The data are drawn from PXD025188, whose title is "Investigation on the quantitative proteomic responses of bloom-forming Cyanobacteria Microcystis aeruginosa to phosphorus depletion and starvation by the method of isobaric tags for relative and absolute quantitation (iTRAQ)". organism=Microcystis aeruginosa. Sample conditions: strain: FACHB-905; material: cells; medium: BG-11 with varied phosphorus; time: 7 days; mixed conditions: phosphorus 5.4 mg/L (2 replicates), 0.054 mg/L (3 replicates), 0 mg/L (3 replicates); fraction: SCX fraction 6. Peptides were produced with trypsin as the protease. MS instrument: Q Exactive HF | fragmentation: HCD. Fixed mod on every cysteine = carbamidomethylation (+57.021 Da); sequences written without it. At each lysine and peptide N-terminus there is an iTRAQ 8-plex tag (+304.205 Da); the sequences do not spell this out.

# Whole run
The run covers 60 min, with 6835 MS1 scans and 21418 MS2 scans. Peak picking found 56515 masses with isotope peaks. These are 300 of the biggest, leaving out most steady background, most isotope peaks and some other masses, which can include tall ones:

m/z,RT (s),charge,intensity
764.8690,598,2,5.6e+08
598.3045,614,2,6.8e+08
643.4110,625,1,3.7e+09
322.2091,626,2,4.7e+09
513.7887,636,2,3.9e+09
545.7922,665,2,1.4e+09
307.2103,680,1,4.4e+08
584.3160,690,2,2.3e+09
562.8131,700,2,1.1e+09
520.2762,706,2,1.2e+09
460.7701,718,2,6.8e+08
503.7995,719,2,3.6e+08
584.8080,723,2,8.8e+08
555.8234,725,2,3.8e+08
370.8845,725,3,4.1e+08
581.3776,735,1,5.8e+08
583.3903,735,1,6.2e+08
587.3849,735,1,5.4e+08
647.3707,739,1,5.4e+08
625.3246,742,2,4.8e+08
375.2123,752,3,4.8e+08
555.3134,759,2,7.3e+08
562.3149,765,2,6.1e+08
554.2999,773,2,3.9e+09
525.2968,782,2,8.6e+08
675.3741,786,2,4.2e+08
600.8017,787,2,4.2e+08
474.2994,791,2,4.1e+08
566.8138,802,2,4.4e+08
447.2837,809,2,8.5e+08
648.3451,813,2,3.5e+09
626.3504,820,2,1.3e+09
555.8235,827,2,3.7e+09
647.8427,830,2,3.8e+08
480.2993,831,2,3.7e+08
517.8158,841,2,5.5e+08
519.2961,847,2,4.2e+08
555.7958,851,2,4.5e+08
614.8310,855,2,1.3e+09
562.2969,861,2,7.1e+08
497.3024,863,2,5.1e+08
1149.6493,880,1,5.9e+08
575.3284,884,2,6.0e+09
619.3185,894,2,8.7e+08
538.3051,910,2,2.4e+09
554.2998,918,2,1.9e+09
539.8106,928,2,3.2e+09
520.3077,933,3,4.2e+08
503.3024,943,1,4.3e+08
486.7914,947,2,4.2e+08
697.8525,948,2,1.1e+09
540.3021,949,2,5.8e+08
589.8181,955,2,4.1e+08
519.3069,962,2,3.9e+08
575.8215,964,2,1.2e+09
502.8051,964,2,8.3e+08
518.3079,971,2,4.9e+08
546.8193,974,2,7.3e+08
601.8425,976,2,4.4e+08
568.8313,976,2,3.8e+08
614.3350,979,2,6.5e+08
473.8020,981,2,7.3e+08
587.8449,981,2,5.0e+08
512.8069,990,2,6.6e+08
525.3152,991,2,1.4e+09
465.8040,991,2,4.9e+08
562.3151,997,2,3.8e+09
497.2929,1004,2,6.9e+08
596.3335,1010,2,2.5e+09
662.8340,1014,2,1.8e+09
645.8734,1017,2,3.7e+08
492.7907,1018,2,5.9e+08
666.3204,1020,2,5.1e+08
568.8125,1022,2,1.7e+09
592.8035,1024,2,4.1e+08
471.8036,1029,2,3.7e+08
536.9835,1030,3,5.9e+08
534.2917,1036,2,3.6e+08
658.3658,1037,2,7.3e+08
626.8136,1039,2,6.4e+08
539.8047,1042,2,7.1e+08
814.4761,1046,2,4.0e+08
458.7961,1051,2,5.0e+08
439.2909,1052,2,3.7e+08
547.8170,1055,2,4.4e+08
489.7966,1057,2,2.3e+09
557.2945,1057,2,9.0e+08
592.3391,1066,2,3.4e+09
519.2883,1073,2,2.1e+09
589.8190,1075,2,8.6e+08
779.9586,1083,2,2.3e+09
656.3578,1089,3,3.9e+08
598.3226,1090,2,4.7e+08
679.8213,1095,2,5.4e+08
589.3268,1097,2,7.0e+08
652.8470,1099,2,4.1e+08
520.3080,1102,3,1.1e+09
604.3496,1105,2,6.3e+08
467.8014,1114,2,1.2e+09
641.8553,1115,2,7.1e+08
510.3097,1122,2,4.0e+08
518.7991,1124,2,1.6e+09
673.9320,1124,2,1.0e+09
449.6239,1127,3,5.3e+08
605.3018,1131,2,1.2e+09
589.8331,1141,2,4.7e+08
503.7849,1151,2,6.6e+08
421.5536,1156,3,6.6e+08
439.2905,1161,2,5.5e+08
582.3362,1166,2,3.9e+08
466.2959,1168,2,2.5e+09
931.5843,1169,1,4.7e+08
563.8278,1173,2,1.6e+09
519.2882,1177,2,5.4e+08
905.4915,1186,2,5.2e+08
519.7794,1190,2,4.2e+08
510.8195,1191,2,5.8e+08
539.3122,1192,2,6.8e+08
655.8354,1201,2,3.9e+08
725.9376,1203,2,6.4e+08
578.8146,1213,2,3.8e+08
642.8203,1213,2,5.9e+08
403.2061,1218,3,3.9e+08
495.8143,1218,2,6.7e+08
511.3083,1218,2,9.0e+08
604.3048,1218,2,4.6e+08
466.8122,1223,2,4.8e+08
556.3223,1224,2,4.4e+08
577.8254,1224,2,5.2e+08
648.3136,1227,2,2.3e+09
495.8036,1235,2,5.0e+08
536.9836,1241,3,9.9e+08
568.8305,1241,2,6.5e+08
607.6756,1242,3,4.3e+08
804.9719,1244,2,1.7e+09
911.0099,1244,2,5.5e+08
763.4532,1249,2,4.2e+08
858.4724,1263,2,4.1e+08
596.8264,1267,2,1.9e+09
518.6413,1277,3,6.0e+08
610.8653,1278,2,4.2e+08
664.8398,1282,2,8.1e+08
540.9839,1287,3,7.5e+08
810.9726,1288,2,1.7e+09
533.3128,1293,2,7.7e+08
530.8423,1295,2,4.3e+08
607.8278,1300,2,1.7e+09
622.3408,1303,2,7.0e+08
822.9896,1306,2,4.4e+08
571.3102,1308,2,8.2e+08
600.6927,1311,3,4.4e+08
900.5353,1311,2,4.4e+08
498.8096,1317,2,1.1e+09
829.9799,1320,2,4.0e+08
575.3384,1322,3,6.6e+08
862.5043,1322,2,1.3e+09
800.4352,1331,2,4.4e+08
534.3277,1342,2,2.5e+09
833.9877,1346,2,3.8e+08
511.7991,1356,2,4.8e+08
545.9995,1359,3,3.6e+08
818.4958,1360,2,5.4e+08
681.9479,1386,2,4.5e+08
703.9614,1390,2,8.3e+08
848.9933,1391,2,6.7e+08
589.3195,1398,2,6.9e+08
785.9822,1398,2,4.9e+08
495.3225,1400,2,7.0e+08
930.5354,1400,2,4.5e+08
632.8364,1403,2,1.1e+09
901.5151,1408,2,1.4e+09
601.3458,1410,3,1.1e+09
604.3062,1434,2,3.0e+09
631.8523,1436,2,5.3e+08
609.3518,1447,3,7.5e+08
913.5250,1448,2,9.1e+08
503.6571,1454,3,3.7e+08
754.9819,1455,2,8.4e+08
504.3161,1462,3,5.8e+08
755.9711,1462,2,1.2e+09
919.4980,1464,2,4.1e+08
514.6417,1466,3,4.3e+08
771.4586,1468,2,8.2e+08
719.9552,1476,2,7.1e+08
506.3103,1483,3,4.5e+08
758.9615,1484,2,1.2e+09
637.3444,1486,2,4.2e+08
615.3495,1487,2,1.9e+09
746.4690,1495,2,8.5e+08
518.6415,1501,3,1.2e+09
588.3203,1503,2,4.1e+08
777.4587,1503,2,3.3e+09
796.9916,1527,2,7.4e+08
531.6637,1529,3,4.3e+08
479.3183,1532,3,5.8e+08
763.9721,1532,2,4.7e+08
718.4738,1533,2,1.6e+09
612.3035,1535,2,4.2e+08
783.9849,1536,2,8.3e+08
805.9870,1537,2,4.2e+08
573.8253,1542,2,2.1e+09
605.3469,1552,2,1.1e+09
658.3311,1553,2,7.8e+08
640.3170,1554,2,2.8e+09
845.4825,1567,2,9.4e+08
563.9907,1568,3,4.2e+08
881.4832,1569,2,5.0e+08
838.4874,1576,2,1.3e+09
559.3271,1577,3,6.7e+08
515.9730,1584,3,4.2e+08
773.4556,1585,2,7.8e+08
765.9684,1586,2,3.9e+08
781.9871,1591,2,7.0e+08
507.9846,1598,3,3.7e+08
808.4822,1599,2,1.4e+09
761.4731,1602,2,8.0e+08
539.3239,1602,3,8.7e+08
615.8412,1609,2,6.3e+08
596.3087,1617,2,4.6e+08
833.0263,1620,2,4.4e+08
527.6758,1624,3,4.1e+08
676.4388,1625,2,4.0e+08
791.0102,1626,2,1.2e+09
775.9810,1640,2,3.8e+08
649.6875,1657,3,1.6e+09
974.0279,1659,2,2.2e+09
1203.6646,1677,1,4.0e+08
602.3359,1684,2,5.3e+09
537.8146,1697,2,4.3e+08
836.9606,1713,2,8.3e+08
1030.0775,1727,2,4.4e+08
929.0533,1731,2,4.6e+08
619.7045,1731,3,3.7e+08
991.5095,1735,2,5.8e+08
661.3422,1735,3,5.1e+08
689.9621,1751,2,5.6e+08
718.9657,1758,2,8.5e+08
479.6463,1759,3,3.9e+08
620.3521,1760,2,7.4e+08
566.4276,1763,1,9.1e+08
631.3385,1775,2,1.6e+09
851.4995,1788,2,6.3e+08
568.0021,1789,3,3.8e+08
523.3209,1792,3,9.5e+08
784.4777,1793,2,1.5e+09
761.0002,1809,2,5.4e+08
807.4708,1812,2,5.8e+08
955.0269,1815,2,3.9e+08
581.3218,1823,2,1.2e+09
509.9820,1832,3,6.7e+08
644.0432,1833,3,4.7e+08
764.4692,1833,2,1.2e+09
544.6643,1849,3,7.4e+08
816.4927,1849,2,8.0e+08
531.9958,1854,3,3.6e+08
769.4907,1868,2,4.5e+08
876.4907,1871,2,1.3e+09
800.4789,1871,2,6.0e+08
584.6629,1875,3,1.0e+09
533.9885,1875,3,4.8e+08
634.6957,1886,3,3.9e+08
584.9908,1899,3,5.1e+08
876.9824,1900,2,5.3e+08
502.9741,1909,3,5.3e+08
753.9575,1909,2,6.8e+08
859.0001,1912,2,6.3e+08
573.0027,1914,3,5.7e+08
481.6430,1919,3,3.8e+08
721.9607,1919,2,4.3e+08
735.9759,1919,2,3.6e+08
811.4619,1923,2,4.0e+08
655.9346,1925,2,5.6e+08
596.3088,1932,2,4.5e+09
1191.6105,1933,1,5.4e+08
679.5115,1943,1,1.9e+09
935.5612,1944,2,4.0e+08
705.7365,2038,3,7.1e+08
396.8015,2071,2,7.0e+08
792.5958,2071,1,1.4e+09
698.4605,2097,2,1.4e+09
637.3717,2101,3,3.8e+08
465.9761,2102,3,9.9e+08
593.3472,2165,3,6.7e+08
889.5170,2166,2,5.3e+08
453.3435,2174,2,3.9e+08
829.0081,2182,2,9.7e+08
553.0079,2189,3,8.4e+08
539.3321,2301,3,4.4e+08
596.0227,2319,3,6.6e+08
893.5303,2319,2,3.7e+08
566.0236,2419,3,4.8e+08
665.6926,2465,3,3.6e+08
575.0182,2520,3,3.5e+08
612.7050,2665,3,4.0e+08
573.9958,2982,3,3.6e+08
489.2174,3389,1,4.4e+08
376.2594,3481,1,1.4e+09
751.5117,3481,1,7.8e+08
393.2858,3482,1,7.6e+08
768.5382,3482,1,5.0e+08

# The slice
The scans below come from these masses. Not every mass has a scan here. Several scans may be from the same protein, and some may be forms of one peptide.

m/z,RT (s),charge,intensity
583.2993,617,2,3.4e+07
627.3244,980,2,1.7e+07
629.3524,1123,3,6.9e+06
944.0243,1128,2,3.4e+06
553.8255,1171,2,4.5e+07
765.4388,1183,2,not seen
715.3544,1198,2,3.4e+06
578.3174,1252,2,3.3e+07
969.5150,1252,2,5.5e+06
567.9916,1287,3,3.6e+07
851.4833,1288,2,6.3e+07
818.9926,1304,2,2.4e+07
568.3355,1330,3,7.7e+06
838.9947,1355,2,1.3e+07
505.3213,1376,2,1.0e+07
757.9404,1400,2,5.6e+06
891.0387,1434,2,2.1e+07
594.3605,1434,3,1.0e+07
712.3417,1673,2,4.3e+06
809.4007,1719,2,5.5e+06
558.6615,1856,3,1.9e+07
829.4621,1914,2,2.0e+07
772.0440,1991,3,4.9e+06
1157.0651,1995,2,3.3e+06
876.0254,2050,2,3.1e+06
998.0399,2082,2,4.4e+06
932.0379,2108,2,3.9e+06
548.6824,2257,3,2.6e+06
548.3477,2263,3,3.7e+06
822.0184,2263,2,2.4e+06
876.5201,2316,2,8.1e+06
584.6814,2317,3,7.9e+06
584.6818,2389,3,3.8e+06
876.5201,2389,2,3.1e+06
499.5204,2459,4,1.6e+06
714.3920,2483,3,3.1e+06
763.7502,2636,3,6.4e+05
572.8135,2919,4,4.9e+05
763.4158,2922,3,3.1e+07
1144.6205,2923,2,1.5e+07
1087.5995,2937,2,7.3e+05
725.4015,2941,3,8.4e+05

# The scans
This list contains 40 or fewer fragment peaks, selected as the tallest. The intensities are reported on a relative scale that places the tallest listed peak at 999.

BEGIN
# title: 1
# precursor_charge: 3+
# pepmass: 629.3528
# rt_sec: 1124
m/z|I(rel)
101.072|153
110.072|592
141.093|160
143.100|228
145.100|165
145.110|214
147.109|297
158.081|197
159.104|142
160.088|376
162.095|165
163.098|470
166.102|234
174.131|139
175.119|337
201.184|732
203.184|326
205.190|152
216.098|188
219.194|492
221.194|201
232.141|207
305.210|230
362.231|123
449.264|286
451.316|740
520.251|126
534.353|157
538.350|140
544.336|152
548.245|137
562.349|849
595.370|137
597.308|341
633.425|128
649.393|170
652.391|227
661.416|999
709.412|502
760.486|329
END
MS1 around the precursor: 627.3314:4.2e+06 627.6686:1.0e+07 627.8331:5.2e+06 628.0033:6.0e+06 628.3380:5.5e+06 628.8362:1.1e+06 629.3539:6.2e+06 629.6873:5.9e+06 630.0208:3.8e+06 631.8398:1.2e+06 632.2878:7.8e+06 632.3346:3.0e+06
Suggested sequence: GSLVVN(deam)SSQGGGSK (low); GSLVVNSSQ(deam)GGGSK (very low); GSLVVNSSQGGGSK as its M+1 isotope (very low)
Source protein: Circularly permuted ATP-grasp type 2 domain-containing protein (MAE_33590, B0JM96)
Assignments for the first candidate:
- 101.072: imm(Q)
- 305.210: tag ion
- 362.231: b(1)
- 449.264: b(2)
- 451.316: y(1)
- 534.353: a(3)
- 538.350: y(2)
- 544.336: b(3)-H2O
- 562.349: b(3)
- 595.370: y(3)
- 633.425: a(4)
- 652.391: y(4)
- 661.416: b(4)
- 709.412: y(5)
- 760.486: b(5)

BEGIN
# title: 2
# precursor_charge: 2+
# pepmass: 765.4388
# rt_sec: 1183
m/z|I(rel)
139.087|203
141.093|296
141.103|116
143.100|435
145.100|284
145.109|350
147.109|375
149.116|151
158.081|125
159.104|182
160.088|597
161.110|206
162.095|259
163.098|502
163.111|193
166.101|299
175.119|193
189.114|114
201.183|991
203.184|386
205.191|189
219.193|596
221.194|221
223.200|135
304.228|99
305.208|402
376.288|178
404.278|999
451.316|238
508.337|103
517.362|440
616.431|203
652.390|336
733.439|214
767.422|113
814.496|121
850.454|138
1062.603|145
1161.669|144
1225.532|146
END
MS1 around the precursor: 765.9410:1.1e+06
Suggested sequence: VLVM(ox)DGSGK (very high)
Source protein: Prohibitin (MAE_49860, B0JWS1)
Assignments:
- 305.208: tag ion
- 376.288: a(1)
- 404.278: b(1)
- 451.316: y(1)
- 508.337: y(2)
- 517.362: b(2)
- 616.431: b(3)
- 652.390: y(4)
- 733.439: precursor-CH4SO^2
- 767.422: y(5)
- 814.496: b(5)-CH4SO
- 850.454: y(6)-CH4SO
- 1062.603: y(8)-CH4SO

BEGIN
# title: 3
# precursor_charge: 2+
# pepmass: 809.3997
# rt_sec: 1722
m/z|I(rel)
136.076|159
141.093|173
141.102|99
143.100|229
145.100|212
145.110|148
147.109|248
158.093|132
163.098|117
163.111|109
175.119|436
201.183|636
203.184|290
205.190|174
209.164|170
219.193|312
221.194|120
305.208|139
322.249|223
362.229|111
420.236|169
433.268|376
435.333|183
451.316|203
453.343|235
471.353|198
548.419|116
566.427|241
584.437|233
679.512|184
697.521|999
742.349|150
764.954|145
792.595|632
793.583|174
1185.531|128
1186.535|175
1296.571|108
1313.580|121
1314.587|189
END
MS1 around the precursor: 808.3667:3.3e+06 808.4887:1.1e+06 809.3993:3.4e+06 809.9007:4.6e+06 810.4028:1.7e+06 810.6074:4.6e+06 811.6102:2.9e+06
Suggested sequence: QWQEAFYGER (high)
Source protein: Acetolactate synthase (ilvG, B0JX05)
Assignments:
- 136.076: imm(Y)
- 158.093: y(1)-NH3
- 175.119: y(1)
- 433.268: b(1)
- 742.349: y(6)
- 1185.531: y(9)
- 1186.535: y(9) isotope

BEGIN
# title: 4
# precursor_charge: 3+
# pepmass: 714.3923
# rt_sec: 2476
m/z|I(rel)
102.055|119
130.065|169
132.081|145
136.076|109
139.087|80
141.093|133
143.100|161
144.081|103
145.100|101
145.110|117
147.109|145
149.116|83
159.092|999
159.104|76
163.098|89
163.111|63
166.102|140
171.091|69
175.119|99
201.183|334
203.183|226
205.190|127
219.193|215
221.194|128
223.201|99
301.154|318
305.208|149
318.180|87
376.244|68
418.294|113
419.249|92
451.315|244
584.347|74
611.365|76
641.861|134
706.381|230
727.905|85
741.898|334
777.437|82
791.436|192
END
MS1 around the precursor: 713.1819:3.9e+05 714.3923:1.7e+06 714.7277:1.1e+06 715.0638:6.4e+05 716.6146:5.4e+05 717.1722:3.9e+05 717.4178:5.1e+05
Suggested sequence: NTNTKDEAVLEWL (very high)
Source protein: Rho termination factor-like N-terminal domain-containing protein (MAE_06000, B0JPB1)
Assignments:
- 102.055: imm(E)
- 159.092: imm(W)
- 305.208: tag ion
- 318.180: y(2)
- 419.249: b(1)
- 584.347: b(5)^2
- 641.861: b(6)^2
- 706.381: b(7)^2
- 741.898: b(8)^2
- 791.436: b(9)^2

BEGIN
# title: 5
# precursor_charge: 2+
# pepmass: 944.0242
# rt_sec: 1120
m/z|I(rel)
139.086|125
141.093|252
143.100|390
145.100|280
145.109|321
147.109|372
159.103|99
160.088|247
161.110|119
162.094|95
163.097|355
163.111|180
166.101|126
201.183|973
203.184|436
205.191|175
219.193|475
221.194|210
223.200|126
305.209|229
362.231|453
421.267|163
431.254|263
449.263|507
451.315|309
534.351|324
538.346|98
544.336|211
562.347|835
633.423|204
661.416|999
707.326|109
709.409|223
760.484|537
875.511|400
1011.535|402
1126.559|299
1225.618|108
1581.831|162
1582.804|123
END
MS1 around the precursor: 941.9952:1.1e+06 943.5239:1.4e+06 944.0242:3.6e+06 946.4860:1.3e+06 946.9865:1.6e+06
Suggested sequence: GSLVVN(deam)SSQGGGSK as its M+1 isotope (high)
Source protein: Circularly permuted ATP-grasp type 2 domain-containing protein (MAE_33590, B0JM96)
Assignments:
- 305.209: tag ion
- 362.231: b(1)
- 421.267: a(2)
- 431.254: b(2)-H2O
- 449.263: b(2)
- 451.315: y(1)
- 534.351: a(3)
- 538.346: y(2)
- 544.336: b(3)-H2O
- 562.347: b(3)
- 633.423: a(4)
- 661.416: b(4)
- 709.409: y(5)
- 760.484: b(5)
- 875.511: b(6)
- 1011.535: y(8)
- 1126.559: y(9)
- 1225.618: y(10)

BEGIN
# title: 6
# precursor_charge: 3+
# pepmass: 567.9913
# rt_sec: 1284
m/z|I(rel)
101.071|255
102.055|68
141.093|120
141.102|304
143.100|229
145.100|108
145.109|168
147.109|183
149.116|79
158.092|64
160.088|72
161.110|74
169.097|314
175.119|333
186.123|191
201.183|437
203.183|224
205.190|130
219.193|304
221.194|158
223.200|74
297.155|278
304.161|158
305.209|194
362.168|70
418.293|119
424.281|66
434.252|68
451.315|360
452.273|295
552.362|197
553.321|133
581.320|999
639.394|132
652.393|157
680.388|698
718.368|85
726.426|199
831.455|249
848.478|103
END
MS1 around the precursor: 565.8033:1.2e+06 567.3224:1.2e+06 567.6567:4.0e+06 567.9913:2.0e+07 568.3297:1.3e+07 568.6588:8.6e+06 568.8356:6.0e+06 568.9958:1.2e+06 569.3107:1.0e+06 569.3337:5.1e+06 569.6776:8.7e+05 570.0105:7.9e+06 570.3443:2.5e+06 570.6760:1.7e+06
Suggested sequence: FEVPAQSSTK (very high)
Source protein: Prohibitin (MAE_49860, B0JWS1)
Assignments:
- 101.071: imm(Q)
- 102.055: imm(E)
- 297.155: PAQ internal
- 305.209: tag ion
- 424.281: a(1)
- 451.315: y(1)
- 552.362: y(2)
- 553.321: a(2)
- 581.320: b(2)
- 639.394: y(3)
- 652.393: a(3)
- 680.388: b(3)
- 726.426: y(4)
- 848.478: b(5)

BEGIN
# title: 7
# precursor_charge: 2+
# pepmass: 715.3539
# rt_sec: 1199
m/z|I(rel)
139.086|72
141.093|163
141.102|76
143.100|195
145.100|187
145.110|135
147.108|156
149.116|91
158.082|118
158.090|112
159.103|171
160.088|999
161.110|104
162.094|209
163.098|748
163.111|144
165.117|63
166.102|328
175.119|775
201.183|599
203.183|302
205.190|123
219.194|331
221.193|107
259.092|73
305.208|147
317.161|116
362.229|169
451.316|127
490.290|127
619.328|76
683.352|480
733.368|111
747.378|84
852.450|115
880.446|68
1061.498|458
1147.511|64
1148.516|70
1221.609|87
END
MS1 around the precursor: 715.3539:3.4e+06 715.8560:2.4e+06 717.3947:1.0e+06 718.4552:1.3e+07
Suggested sequence: GQENFM(ox)LDR (high)
Source protein: Zinc-ribbon domain-containing protein (MAE_54080, B0JGG4)
Assignments:
- 158.090: y(1)-NH3
- 175.119: y(1)
- 305.208: tag ion
- 362.229: b(1)
- 490.290: b(2)
- 619.328: b(3)
- 683.352: precursor-CH4SO^2
- 733.368: b(4)
- 852.450: a(5)
- 880.446: b(5)

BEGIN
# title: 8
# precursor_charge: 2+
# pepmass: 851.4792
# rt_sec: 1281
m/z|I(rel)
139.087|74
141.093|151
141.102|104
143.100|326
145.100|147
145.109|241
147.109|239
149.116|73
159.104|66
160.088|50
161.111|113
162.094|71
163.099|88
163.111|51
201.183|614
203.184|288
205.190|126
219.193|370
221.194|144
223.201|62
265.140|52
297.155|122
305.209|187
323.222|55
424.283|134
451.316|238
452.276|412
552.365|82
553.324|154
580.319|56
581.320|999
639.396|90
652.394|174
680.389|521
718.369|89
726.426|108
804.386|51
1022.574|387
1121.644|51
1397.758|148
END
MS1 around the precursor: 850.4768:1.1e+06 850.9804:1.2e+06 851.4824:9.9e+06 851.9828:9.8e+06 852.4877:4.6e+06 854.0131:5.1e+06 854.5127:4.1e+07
The same neutral mass as scan 6, at another charge and at about the same time. Shared peaks include that scan's b(2), b(3), y(1), y(2), y(3) and y(4).
Suggested sequence: FEVPAQSSTK (very high)
Source protein: Prohibitin (MAE_49860, B0JWS1)
Assignments:
- 297.155: PAQ internal
- 305.209: tag ion
- 424.283: a(1)
- 451.316: y(1)
- 452.276: b(1)
- 552.365: y(2)
- 553.324: a(2)
- 581.320: b(2)
- 639.396: y(3)
- 652.394: a(3)
- 680.389: b(3)
- 726.426: y(4)
- 1022.574: y(7)
- 1121.644: y(8)

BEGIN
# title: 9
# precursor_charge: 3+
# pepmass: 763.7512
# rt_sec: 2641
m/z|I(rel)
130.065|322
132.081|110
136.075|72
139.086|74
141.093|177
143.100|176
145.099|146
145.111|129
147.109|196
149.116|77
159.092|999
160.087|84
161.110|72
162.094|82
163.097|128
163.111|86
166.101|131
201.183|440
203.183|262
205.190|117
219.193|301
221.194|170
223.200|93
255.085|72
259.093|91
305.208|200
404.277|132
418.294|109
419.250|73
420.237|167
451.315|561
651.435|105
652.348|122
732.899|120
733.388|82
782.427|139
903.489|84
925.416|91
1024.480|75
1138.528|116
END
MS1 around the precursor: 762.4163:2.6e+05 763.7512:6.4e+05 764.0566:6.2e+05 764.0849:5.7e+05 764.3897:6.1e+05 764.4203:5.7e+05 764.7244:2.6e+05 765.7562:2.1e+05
Suggested sequence: NTNTKDEAVLEWLF as its M+1 isotope (low)
Source protein: Rho termination factor-like N-terminal domain-containing protein (MAE_06000, B0JPB1), if the peptide is right
Assignments:
- 159.092: imm(W)
- 419.250: b(1)
- 732.899: b(8)-H2O^2
- 733.388: b(8)-NH3^2
- 782.427: b(9)-H2O^2
- 903.489: b(11)-H2O^2

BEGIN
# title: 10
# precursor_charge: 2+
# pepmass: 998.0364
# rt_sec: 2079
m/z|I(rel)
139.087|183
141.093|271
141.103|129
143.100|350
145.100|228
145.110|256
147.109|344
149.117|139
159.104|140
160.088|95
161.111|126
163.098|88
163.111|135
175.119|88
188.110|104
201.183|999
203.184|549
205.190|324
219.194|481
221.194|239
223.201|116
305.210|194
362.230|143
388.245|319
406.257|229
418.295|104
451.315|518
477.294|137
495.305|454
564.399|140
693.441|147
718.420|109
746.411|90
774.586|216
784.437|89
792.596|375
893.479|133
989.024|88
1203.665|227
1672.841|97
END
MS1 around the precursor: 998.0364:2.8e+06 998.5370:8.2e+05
Suggested sequence: TATWFFEDELK (very high)
Source protein: Cytochrome B6 (MAE_22005, B3DF92)
Assignments:
- 305.210: tag ion
- 406.257: b(1)
- 451.315: y(1)
- 477.294: b(2)
- 564.399: y(2)
- 693.441: y(3)
- 746.411: b(4)-H2O
- 893.479: b(5)-H2O
- 989.024: precursor-H2O^2

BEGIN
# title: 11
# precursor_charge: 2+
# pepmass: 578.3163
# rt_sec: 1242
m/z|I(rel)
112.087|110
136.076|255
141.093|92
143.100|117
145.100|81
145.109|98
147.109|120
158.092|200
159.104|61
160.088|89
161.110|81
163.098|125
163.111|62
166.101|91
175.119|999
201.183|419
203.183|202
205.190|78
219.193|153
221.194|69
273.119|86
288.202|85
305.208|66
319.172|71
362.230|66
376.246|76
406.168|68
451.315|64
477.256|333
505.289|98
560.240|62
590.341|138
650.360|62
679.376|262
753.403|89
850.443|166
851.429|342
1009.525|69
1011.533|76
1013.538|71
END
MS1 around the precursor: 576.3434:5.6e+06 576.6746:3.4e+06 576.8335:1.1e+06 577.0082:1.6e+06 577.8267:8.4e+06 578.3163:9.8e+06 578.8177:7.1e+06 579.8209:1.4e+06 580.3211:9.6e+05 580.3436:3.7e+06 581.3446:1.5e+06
Suggested sequence: GDIYLDR (high)
Source protein: Methionine--tRNA ligase (metS, B0JSE9)
Assignments:
- 112.087: imm(R-NH3)
- 136.076: imm(Y)
- 158.092: y(1)-NH3
- 175.119: y(1)
- 273.119: y(2)-NH3
- 305.208: tag ion
- 362.230: b(1)
- 477.256: b(2)
- 590.341: b(3)
- 679.376: y(5)
- 753.403: b(4)

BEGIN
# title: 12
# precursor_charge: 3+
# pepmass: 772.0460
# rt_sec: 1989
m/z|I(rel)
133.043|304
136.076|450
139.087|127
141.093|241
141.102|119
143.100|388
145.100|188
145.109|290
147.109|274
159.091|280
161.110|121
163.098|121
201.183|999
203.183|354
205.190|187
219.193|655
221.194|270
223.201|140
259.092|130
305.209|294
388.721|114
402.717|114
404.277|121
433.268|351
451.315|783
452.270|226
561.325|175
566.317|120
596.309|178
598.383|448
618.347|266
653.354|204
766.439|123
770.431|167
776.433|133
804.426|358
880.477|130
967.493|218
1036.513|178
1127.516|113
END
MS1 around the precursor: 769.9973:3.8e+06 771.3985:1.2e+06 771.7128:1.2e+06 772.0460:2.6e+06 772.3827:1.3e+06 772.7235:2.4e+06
Suggested sequence: QQGWYCVACEEFK as its M+1 isotope (very high)
Source protein: Methionine--tRNA ligase (metS, B0JSE9)
Assignments:
- 133.043: imm(C(cam))
- 136.076: imm(Y)
- 159.091: imm(W)
- 305.209: tag ion
- 433.268: b(1)
- 451.315: y(1)
- 561.325: b(2)
- 598.383: y(2)
- 618.347: b(3)
- 776.433: a(4)
- 804.426: b(4)
- 967.493: b(5)
- 1127.516: b(6)

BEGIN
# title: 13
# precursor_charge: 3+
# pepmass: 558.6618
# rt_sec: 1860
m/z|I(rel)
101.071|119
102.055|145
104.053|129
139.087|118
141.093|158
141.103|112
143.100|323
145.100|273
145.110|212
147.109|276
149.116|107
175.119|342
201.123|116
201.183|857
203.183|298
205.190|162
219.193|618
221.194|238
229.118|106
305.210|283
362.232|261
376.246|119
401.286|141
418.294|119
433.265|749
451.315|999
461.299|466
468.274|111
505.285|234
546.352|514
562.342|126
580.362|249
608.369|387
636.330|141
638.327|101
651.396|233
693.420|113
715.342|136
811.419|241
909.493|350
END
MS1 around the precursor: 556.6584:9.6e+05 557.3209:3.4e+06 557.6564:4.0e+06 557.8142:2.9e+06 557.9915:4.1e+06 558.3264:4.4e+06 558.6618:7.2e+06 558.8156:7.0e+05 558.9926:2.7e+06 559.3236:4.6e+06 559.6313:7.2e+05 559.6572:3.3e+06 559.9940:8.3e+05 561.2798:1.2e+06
Suggested sequence: QIFTDIAEK as its M+1 isotope (very high)
Source protein: Zinc-ribbon domain-containing protein (MAE_54080, B0JGG4)
Assignments:
- 101.071: imm(Q)
- 102.055: imm(E)
- 305.210: tag ion
- 433.265: b(1)
- 451.315: y(1)
- 546.352: b(2)
- 562.342: y(2)-H2O
- 580.362: y(2)
- 651.396: y(3)
- 693.420: b(3)
- 909.493: b(5)

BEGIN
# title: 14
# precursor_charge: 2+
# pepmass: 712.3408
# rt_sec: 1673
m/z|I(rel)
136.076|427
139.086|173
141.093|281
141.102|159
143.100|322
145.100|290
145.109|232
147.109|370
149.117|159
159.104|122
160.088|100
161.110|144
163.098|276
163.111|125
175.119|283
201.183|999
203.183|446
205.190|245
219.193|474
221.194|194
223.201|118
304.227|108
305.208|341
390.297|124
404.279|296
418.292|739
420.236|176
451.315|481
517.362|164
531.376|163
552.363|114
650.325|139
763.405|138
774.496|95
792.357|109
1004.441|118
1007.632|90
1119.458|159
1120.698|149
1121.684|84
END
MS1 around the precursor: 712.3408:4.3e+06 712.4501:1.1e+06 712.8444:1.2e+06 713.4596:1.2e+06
Suggested sequence: DEENYFFR (high)
Source protein: Methionine--tRNA ligase (metS, B0JSE9)
Assignments:
- 136.076: imm(Y)
- 175.119: y(1)
- 420.236: b(1)
- 650.325: a(3)
- 792.357: b(4)
- 1004.441: y(7)

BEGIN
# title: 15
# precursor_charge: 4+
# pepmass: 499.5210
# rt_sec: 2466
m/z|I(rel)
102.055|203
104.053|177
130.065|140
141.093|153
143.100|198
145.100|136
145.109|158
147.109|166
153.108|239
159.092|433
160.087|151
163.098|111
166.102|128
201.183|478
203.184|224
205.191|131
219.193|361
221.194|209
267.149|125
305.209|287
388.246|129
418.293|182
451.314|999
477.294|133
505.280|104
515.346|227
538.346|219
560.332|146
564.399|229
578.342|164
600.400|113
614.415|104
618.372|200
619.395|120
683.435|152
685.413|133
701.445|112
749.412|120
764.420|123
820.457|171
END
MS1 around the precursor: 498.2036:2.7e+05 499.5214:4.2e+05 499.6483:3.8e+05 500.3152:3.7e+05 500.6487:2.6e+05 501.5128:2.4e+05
Same neutral mass as scan 10, at another charge, but 6 min later. Recurring here: that scan's b(2), y(1) and y(2).
Suggested sequence: TATWFFEDELK (very high)
Source protein: Cytochrome B6 (MAE_22005, B3DF92)
Assignments:
- 102.055: imm(E)
- 159.092: imm(W)
- 305.209: tag ion
- 451.314: y(1)
- 477.294: b(2)
- 560.332: b(3)-H2O
- 564.399: y(2)
- 578.342: b(3)
- 764.420: b(4)

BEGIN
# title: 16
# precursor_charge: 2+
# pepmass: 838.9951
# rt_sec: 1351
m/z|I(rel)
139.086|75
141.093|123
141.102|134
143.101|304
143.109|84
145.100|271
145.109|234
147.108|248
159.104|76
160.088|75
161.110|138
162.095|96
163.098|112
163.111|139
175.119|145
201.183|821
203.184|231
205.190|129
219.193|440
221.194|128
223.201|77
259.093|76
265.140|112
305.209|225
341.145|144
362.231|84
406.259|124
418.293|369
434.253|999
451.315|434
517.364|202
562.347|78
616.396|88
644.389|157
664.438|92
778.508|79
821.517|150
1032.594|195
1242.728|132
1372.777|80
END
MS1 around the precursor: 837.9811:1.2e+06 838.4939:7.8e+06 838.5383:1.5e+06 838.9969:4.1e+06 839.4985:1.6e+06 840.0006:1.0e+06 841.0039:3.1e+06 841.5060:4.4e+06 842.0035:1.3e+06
Suggested sequence: EPLPENLQK as its M+1 isotope (very low)
Source protein: Inner membrane protein (oxaA, B0JN60), if the peptide is right
Assignments:
- 305.209: tag ion
- 341.145: PEN internal
- 406.259: a(1)
- 434.253: b(1)
- 451.315: y(1)
- 562.347: y(2)-NH3
- 616.396: a(3)
- 644.389: b(3)
- 1032.594: y(6)
- 1242.728: y(8)

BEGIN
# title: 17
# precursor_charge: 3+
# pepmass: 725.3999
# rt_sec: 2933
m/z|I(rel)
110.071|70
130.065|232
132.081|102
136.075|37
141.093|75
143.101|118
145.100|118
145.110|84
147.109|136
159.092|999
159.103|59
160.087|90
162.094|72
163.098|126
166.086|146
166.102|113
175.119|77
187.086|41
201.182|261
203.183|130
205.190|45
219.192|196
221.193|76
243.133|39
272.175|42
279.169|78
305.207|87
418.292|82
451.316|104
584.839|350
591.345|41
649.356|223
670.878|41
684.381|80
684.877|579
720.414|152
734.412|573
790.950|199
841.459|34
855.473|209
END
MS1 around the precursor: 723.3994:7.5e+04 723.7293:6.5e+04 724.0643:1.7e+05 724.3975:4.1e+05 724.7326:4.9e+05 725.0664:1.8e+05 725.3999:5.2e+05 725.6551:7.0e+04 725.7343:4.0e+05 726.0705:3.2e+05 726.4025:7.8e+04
Suggested sequence: TNTKDEAVLEWLF (very high)
Source protein: Rho termination factor-like N-terminal domain-containing protein (MAE_06000, B0JPB1)
Assignments:
- 159.092: imm(W)
- 166.086: y(1)
- 243.133: LE internal
- 279.169: y(2)
- 584.839: b(5)^2
- 649.356: b(6)^2
- 684.877: b(7)^2
- 734.412: b(8)^2
- 790.950: b(9)^2
- 855.473: b(10)^2

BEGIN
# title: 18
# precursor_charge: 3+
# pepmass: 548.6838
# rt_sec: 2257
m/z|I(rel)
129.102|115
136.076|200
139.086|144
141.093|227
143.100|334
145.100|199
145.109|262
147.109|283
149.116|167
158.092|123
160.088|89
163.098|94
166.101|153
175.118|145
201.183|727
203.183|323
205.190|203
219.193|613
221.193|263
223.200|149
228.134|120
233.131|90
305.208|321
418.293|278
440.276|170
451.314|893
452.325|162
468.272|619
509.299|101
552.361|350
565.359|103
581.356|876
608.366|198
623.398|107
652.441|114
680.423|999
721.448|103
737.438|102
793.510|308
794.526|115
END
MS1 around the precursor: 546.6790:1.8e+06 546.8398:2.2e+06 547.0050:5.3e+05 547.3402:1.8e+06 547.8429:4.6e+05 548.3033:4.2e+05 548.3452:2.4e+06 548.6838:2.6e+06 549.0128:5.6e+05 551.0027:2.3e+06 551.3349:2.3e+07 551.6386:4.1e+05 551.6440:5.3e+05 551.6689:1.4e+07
Suggested sequence: YLVILNATK as its M+1 isotope (very high)
Source protein: Thymidylate synthase (MAE_42510, B0JSB5)
Assignments:
- 136.076: imm(Y)
- 228.134: LN internal
- 305.208: tag ion
- 440.276: a(1)
- 451.314: y(1)
- 468.272: b(1)
- 552.361: y(2)
- 581.356: b(2)
- 623.398: y(3)
- 680.423: b(3)
- 737.438: y(4)
- 793.510: b(4)

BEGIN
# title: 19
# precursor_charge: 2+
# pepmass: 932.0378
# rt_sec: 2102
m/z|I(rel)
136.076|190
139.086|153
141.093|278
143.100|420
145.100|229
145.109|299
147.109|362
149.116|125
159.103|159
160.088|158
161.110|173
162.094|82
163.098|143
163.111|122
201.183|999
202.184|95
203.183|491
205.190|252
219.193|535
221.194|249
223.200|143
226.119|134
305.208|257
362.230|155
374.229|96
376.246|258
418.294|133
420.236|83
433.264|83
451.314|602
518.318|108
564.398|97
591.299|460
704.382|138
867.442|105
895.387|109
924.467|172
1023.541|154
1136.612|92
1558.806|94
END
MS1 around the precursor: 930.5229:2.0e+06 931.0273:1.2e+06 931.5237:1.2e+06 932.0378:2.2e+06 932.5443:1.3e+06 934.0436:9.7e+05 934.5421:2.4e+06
Suggested sequence: GNDIYGVIYLK (very high)
Source protein: Potassium-transporting ATPase ATP-binding subunit (kdpB, B0JJ96)
Assignments:
- 136.076: imm(Y)
- 305.208: tag ion
- 362.230: b(1)
- 451.314: y(1)
- 564.398: y(2)
- 591.299: b(3)
- 704.382: b(4)
- 867.442: b(5)
- 924.467: b(6)
- 1023.541: b(7)
- 1136.612: b(8)

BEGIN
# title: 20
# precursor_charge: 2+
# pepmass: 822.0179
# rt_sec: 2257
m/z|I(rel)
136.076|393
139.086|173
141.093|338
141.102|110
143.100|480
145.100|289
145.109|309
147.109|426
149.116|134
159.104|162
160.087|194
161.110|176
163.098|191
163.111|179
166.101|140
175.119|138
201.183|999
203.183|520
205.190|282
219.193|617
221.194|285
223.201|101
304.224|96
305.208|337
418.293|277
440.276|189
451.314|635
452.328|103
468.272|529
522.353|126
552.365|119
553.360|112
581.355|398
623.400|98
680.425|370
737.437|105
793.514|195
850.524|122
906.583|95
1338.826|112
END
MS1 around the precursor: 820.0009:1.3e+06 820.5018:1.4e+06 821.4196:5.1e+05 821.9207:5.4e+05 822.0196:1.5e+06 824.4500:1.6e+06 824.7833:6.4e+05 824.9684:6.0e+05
Suggested sequence: YLVILNATK (very high)
Source protein: Thymidylate synthase (MAE_42510, B0JSB5)
Assignments:
- 136.076: imm(Y)
- 305.208: tag ion
- 440.276: a(1)
- 451.314: y(1)
- 468.272: b(1)
- 552.365: y(2)
- 553.360: a(2)
- 581.355: b(2)
- 623.400: y(3)
- 680.425: b(3)
- 737.437: y(4)
- 793.514: b(4)
- 850.524: y(5)
- 906.583: b(5)

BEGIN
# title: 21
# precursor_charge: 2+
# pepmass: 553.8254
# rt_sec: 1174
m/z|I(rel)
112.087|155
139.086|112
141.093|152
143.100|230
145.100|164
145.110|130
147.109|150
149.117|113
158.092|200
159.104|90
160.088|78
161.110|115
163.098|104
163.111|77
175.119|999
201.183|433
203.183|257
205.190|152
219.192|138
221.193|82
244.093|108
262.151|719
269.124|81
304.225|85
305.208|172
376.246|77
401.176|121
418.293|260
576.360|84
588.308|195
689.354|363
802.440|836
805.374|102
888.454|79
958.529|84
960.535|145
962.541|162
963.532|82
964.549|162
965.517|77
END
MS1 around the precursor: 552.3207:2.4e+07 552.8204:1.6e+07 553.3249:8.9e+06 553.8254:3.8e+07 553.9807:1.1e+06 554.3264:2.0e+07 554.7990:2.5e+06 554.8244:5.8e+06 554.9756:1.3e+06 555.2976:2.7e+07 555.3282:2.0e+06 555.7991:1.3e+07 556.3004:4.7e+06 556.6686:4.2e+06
Suggested sequence: ITGLNER (low)
Source protein: Uncharacterized protein (MAE_61660, B0JKD4), if the peptide is right
Assignments:
- 112.087: imm(R-NH3)
- 158.092: y(1)-NH3
- 175.119: y(1)
- 305.208: tag ion
- 401.176: y(3)-NH3
- 418.293: b(1)
- 576.360: b(3)
- 588.308: y(5)
- 689.354: y(6)

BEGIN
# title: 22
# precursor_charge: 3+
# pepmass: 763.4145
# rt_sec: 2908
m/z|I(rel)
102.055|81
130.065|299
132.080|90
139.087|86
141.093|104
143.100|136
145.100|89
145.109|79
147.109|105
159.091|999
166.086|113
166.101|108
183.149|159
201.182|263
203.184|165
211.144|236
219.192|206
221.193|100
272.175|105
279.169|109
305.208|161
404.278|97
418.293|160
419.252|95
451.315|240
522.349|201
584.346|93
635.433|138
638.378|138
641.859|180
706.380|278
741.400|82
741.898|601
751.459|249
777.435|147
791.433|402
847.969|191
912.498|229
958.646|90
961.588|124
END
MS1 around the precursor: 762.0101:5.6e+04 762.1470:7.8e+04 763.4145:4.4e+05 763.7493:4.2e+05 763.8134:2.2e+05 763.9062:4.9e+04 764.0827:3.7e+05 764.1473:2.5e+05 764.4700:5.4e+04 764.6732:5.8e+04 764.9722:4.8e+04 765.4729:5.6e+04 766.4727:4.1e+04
Relative to scan 17, this peptide measures about 114.04 Da heavier. The peaks in common include scan 17's y(1) and y(2). Shifted by that mass, divided by the ion's charge: that scan's b(5)^2 to 641.859 (b(6)^2 here), b(6)^2 to 706.380 (b(7)^2 here), b(7)^2 to 741.898 (b(8)^2 here), b(8)^2 to 791.433 (b(9)^2 here), b(9)^2 to 847.969 (b(10)^2 here).
Suggested sequence: NTNTKDEAVLEWLF (very high)
Source protein: Rho termination factor-like N-terminal domain-containing protein (MAE_06000, B0JPB1)
Assignments:
- 102.055: imm(E)
- 159.091: imm(W)
- 166.086: y(1)
- 279.169: y(2)
- 305.208: tag ion
- 419.252: b(1)
- 584.346: b(5)^2
- 641.859: b(6)^2
- 706.380: b(7)^2
- 741.898: b(8)^2
- 791.433: b(9)^2
- 847.969: b(10)^2
- 912.498: b(11)^2

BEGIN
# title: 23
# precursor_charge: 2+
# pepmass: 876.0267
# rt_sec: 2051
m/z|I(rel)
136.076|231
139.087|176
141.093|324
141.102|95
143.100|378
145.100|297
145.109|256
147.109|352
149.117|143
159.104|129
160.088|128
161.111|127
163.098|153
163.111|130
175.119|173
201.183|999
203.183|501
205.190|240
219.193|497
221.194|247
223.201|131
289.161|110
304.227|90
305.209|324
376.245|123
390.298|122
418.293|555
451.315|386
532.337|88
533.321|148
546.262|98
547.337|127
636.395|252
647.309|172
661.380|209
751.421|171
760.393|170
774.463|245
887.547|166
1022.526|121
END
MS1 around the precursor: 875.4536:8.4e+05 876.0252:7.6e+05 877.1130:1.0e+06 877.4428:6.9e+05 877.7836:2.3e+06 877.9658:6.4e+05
Suggested sequence: LENLIIN(deam)GQK (very high)
Source protein: Uncharacterized protein (MAE_61660, B0JKD4)
Assignments:
- 305.209: tag ion
- 390.298: a(1)
- 418.293: b(1)
- 451.315: y(1)
- 547.337: b(2)
- 636.395: y(3)
- 661.380: b(3)
- 751.421: y(4)
- 774.463: b(4)
- 887.547: b(5)

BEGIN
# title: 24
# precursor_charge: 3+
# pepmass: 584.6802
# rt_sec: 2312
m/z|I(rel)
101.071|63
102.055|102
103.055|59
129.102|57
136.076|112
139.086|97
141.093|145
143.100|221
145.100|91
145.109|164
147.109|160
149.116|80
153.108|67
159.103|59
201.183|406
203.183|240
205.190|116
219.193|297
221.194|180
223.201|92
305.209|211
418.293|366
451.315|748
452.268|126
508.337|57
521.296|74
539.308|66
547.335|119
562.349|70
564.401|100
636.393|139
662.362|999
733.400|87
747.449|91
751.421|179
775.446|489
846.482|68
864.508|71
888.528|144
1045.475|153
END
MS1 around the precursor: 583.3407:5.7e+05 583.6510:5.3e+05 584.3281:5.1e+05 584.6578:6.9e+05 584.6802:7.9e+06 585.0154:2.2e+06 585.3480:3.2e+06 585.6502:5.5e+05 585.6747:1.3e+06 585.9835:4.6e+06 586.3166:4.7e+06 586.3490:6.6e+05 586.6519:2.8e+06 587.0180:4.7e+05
Relative to scan 23, the neutral mass is about 0.98 Da heavier. The peaks in common include scan 23's b(1), b(2), y(1), y(3) and y(4). Shifted by that mass: scan 23's b(3) to 662.362, b(4) to 775.446, b(5) to 888.528.
Suggested sequence: LEN(deam)LIIN(deam)GQK (very high)
Source protein: Uncharacterized protein (MAE_61660, B0JKD4)
Assignments:
- 101.071: imm(Q)
- 102.055: imm(E)
- 305.209: tag ion
- 418.293: b(1)
- 451.315: y(1)
- 547.335: b(2)
- 562.349: y(2)-NH3
- 636.393: y(3)
- 662.362: b(3)
- 747.449: a(4)
- 751.421: y(4)
- 775.446: b(4)
- 864.508: y(5)
- 888.528: b(5)

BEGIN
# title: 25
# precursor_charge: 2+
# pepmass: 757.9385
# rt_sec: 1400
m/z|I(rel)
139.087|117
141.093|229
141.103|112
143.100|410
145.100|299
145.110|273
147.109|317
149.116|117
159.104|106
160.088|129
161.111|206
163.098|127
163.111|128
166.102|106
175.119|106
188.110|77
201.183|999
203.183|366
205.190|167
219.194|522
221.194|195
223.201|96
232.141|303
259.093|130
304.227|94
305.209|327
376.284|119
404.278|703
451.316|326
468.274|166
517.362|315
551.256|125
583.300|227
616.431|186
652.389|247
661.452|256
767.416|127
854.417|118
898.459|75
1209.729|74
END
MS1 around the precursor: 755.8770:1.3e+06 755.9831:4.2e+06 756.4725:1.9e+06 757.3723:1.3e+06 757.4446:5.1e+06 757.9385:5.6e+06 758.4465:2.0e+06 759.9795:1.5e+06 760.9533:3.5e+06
Suggested sequence: VLVMDGSGK as its M+1 isotope (high)
Source protein: Prohibitin (MAE_49860, B0JWS1)
Assignments:
- 305.209: tag ion
- 376.284: a(1)
- 404.278: b(1)
- 451.316: y(1)
- 517.362: b(2)
- 616.431: b(3)
- 652.389: y(4)
- 767.416: y(5)
- 898.459: y(6)

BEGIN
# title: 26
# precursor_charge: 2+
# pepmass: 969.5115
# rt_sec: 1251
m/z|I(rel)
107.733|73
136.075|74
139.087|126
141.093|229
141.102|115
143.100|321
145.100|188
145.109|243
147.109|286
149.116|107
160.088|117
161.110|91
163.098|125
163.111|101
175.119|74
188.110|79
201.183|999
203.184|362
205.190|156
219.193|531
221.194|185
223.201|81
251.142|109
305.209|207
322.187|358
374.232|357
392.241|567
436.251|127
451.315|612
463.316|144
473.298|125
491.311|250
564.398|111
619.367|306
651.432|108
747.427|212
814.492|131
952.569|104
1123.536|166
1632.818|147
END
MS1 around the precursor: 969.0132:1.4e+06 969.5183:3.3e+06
Suggested sequence: SVQQTCDYSLK as its M+1 isotope (very high)
Source protein: bis(5'-nucleosyl)-tetraphosphatase (symmetrical) (MAE_05570, B0JP68)
Assignments:
- 136.075: imm(Y)
- 305.209: tag ion
- 392.241: b(1)
- 451.315: y(1)
- 463.316: a(2)
- 473.298: b(2)-H2O
- 491.311: b(2)
- 564.398: y(2)
- 619.367: b(3)
- 651.432: y(3)
- 747.427: b(4)
- 814.492: y(4)
- 1123.536: b(7)

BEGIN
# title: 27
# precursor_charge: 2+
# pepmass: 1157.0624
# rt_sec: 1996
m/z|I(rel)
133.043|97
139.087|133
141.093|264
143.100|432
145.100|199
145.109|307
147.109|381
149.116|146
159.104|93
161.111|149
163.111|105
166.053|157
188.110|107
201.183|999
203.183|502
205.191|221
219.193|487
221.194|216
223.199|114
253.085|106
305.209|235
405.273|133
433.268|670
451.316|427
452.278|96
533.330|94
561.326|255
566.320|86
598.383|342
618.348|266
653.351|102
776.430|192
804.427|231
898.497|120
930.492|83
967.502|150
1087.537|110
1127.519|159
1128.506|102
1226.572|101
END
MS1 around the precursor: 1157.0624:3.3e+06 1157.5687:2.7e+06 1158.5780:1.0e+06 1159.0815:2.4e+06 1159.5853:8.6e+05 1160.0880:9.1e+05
Suggested sequence: QQGWYCVACEEFK (very high)
Source protein: Methionine--tRNA ligase (metS, B0JSE9)
Assignments:
- 133.043: imm(C(cam))
- 305.209: tag ion
- 405.273: a(1)
- 433.268: b(1)
- 451.316: y(1)
- 533.330: a(2)
- 561.326: b(2)
- 598.383: y(2)
- 618.348: b(3)
- 776.430: a(4)
- 804.427: b(4)
- 1087.537: y(6)
- 1127.519: b(6)

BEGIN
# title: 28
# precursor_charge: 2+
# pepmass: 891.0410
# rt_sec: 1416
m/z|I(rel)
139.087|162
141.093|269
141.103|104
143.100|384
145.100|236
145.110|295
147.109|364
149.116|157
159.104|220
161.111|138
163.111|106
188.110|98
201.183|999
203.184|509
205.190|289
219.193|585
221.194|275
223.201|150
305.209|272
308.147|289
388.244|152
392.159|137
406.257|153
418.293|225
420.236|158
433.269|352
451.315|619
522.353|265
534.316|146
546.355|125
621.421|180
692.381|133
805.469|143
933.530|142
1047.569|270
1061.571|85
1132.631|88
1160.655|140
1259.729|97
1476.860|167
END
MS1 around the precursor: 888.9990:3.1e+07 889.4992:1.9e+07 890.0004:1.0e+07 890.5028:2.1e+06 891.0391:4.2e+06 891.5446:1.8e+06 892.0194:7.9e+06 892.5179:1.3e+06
Suggested sequence: TQGTLQNIVAK (very high)
Source protein: Prohibitin (MAE_49860, B0JWS1)
Assignments:
- 305.209: tag ion
- 406.257: b(1)
- 451.315: y(1)
- 522.353: y(2)
- 534.316: b(2)
- 621.421: y(3)
- 692.381: b(4)
- 805.469: b(5)
- 933.530: b(6)
- 1047.569: b(7)
- 1160.655: b(8)
- 1259.729: b(9)

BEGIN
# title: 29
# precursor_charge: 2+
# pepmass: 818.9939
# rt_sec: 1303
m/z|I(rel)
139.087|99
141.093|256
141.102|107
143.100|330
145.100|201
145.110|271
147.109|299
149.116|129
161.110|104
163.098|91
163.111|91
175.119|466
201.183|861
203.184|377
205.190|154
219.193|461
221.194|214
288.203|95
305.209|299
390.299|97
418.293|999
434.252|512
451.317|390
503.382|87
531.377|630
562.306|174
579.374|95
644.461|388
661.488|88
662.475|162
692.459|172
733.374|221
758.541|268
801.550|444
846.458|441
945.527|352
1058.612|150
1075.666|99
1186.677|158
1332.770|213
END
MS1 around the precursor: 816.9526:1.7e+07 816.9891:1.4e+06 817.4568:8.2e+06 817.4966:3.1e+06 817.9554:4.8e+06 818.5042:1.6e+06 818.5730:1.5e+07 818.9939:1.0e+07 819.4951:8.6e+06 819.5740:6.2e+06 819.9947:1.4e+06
Suggested sequence: EQGGGLVLQK (very high)
Source protein: Prohibitin (MAE_49860, B0JWS1)
Assignments:
- 305.209: tag ion
- 434.252: b(1)
- 451.317: y(1)
- 562.306: b(2)
- 579.374: y(2)
- 692.459: y(3)
- 733.374: b(5)
- 846.458: b(6)
- 945.527: b(7)
- 1058.612: b(8)
- 1075.666: y(8)
- 1186.677: b(9)

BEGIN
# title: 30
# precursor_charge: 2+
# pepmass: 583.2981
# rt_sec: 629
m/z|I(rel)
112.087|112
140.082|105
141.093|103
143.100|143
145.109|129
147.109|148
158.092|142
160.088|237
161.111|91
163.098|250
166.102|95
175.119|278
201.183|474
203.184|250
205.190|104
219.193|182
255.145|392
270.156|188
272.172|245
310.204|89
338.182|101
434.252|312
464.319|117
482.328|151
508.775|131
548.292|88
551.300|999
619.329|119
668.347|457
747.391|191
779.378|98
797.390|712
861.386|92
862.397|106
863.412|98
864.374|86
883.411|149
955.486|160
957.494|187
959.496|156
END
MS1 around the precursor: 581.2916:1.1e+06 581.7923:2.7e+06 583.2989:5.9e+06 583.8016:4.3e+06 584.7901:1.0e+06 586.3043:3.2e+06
Suggested sequence: EGGAQM(ox)PR (very high)
Source protein: Prohibitin (MAE_49860, B0JWS1)
Assignments:
- 112.087: imm(R-NH3)
- 158.092: y(1)-NH3
- 175.119: y(1)
- 255.145: y(2)-NH3
- 272.172: y(2)
- 434.252: b(1)
- 548.292: b(3)
- 551.300: precursor-CH4SO^2
- 619.329: b(4)
- 668.347: y(7)-CH4SO
- 747.391: b(5)

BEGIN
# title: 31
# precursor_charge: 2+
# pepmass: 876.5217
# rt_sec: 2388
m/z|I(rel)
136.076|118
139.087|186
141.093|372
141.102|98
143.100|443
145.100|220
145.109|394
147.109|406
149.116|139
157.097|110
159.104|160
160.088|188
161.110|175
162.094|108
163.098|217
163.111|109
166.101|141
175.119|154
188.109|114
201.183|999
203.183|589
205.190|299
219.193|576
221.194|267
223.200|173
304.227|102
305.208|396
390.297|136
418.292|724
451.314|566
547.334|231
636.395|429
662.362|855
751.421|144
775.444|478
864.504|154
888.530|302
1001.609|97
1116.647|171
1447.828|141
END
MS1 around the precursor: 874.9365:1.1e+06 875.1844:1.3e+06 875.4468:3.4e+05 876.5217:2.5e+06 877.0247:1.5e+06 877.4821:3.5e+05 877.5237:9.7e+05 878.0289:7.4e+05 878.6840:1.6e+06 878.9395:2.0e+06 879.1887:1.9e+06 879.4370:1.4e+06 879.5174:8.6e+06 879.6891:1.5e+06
Same neutral mass as scan 24, at another charge. Shared peaks include that scan's b(2), b(3), b(4), b(5), y(1), y(3), y(4) and y(5).
Suggested sequence: LEN(deam)LIIN(deam)GQK (very high)
Source protein: Uncharacterized protein (MAE_61660, B0JKD4)
Assignments:
- 305.208: tag ion
- 390.297: a(1)
- 418.292: b(1)
- 451.314: y(1)
- 547.334: b(2)
- 636.395: y(3)
- 662.362: b(3)
- 751.421: y(4)
- 775.444: b(4)
- 864.504: y(5)
- 888.530: b(5)
- 1001.609: b(6)
- 1116.647: b(7)

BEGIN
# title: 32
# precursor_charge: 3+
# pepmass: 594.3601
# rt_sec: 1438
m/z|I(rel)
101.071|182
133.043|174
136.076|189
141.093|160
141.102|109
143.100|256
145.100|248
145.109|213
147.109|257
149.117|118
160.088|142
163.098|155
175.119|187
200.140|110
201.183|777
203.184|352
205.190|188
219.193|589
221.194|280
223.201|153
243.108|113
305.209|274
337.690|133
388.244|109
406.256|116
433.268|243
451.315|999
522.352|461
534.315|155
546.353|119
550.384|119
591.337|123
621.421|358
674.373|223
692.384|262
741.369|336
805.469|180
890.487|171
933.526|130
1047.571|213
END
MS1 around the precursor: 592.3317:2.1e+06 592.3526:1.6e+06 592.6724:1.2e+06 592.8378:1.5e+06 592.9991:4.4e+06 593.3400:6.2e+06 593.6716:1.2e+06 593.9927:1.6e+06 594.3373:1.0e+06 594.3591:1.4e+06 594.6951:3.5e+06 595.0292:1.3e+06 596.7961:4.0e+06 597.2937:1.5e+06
Same neutral mass as scan 28, at another charge and at about the same time. Recurring here: that scan's b(2), b(4), b(5), b(6), b(7), y(1), y(2) and y(3).
Suggested sequence: TQGTLQNIVAK (very high)
Source protein: Prohibitin (MAE_49860, B0JWS1)
Assignments:
- 101.071: imm(Q)
- 305.209: tag ion
- 406.256: b(1)
- 451.315: y(1)
- 522.352: y(2)
- 534.315: b(2)
- 591.337: b(3)
- 621.421: y(3)
- 674.373: b(4)-H2O
- 692.384: b(4)
- 805.469: b(5)
- 933.526: b(6)
- 1047.571: b(7)

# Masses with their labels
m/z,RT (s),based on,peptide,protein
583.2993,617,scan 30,EGGAQM(ox)PR,Prohibitin (B0JWS1)
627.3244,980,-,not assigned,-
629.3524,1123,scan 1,GSLVVN(deam)SSQGGGSK (modification uncertain),Circularly permuted ATP-grasp type 2 domain-containing protein (B0JM96)
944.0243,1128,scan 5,GSLVVN(deam)SSQGGGSK as its M+1 isotope,Circularly permuted ATP-grasp type 2 domain-containing protein (B0JM96)
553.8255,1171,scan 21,ITGLNER (uncertain),"Uncharacterized protein (B0JKD4), if the peptide is right"
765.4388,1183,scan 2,VLVM(ox)DGSGK,Prohibitin (B0JWS1)
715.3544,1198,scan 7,GQENFM(ox)LDR,Zinc-ribbon domain-containing protein (B0JGG4)
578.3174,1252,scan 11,GDIYLDR,metS
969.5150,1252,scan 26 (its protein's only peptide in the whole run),SVQQTCDYSLK as its M+1 isotope,bis(5'-nucleosyl)-tetraphosphatase (symmetrical) (B0JP68) (rests on one peptide)
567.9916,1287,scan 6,FEVPAQSSTK,Prohibitin (B0JWS1)
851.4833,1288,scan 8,FEVPAQSSTK,Prohibitin (B0JWS1)
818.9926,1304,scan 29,EQGGGLVLQK,Prohibitin (B0JWS1)
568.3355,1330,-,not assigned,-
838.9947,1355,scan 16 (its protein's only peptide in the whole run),EPLPENLQK as its M+1 isotope (only a guess),"oxaA, if the peptide is right (rests on one peptide)"
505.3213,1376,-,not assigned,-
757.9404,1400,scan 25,VLVMDGSGK as its M+1 isotope,Prohibitin (B0JWS1)
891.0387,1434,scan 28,TQGTLQNIVAK,Prohibitin (B0JWS1)
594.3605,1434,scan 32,TQGTLQNIVAK,Prohibitin (B0JWS1)
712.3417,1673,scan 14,DEENYFFR,metS
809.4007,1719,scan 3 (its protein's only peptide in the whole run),QWQEAFYGER,ilvG (rests on one peptide)
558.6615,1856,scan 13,QIFTDIAEK as its M+1 isotope,Zinc-ribbon domain-containing protein (B0JGG4)
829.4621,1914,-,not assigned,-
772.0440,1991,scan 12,QQGWYCVACEEFK as its M+1 isotope,metS
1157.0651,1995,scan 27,QQGWYCVACEEFK,metS
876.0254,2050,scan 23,LENLIIN(deam)GQK,Uncharacterized protein (B0JKD4)
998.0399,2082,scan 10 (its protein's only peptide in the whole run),TATWFFEDELK,Cytochrome B6 (B3DF92) (rests on one peptide)
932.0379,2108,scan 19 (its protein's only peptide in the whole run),GNDIYGVIYLK,kdpB (rests on one peptide)
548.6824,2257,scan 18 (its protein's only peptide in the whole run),YLVILNATK as its M+1 isotope,Thymidylate synthase (B0JSB5) (rests on one peptide)
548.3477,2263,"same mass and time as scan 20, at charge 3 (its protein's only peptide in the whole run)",YLVILNATK,Thymidylate synthase (B0JSB5) (rests on one peptide)
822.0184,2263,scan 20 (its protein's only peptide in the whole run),YLVILNATK,Thymidylate synthase (B0JSB5) (rests on one peptide)
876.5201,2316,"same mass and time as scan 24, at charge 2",LEN(deam)LIIN(deam)GQK,Uncharacterized protein (B0JKD4)
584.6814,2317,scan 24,LEN(deam)LIIN(deam)GQK,Uncharacterized protein (B0JKD4)
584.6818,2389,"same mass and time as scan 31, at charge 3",LEN(deam)LIIN(deam)GQK,Uncharacterized protein (B0JKD4)
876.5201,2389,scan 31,LEN(deam)LIIN(deam)GQK,Uncharacterized protein (B0JKD4)
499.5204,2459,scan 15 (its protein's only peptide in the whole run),TATWFFEDELK,Cytochrome B6 (B3DF92) (rests on one peptide)
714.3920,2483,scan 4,NTNTKDEAVLEWL,Rho termination factor-like N-terminal domain-containing protein (B0JPB1)
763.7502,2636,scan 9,NTNTKDEAVLEWLF as its M+1 isotope (only a guess),"Rho termination factor-like N-terminal domain-containing protein (B0JPB1), if the peptide is right"
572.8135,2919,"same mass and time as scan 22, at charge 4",NTNTKDEAVLEWLF,Rho termination factor-like N-terminal domain-containing protein (B0JPB1)
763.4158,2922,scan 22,NTNTKDEAVLEWLF,Rho termination factor-like N-terminal domain-containing protein (B0JPB1)
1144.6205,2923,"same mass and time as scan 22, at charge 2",NTNTKDEAVLEWLF,Rho termination factor-like N-terminal domain-containing protein (B0JPB1)
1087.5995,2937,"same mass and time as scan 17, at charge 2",TNTKDEAVLEWLF,Rho termination factor-like N-terminal domain-containing protein (B0JPB1)
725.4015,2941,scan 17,TNTKDEAVLEWLF,Rho termination factor-like N-terminal domain-containing protein (B0JPB1)

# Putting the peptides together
- Scans 2, 6, 8, 25, 28, 29, 30 and 32: 5 peptides of Prohibitin (MAE_49860, B0JWS1). These scans cover residues 75-84, 110-120, 233-242 and 250-266 of its 284 residues.
- Scans 4, 17 and 22: 3 peptides of Rho termination factor-like N-terminal domain-containing protein (MAE_06000, B0JPB1). These scans cover residues 401-414 of its 414 residues. Scan 9 may belong here too.
- Scans 7 and 13: 2 peptides of Zinc-ribbon domain-containing protein (MAE_54080, B0JGG4). These scans cover residues 147-155 and 515-523 of its 1078 residues.
- Scans 11, 12, 14 and 27: 3 peptides of Methionine--tRNA ligase (metS, B0JSE9). These scans cover residues 120-139 and 162-169 of its 537 residues.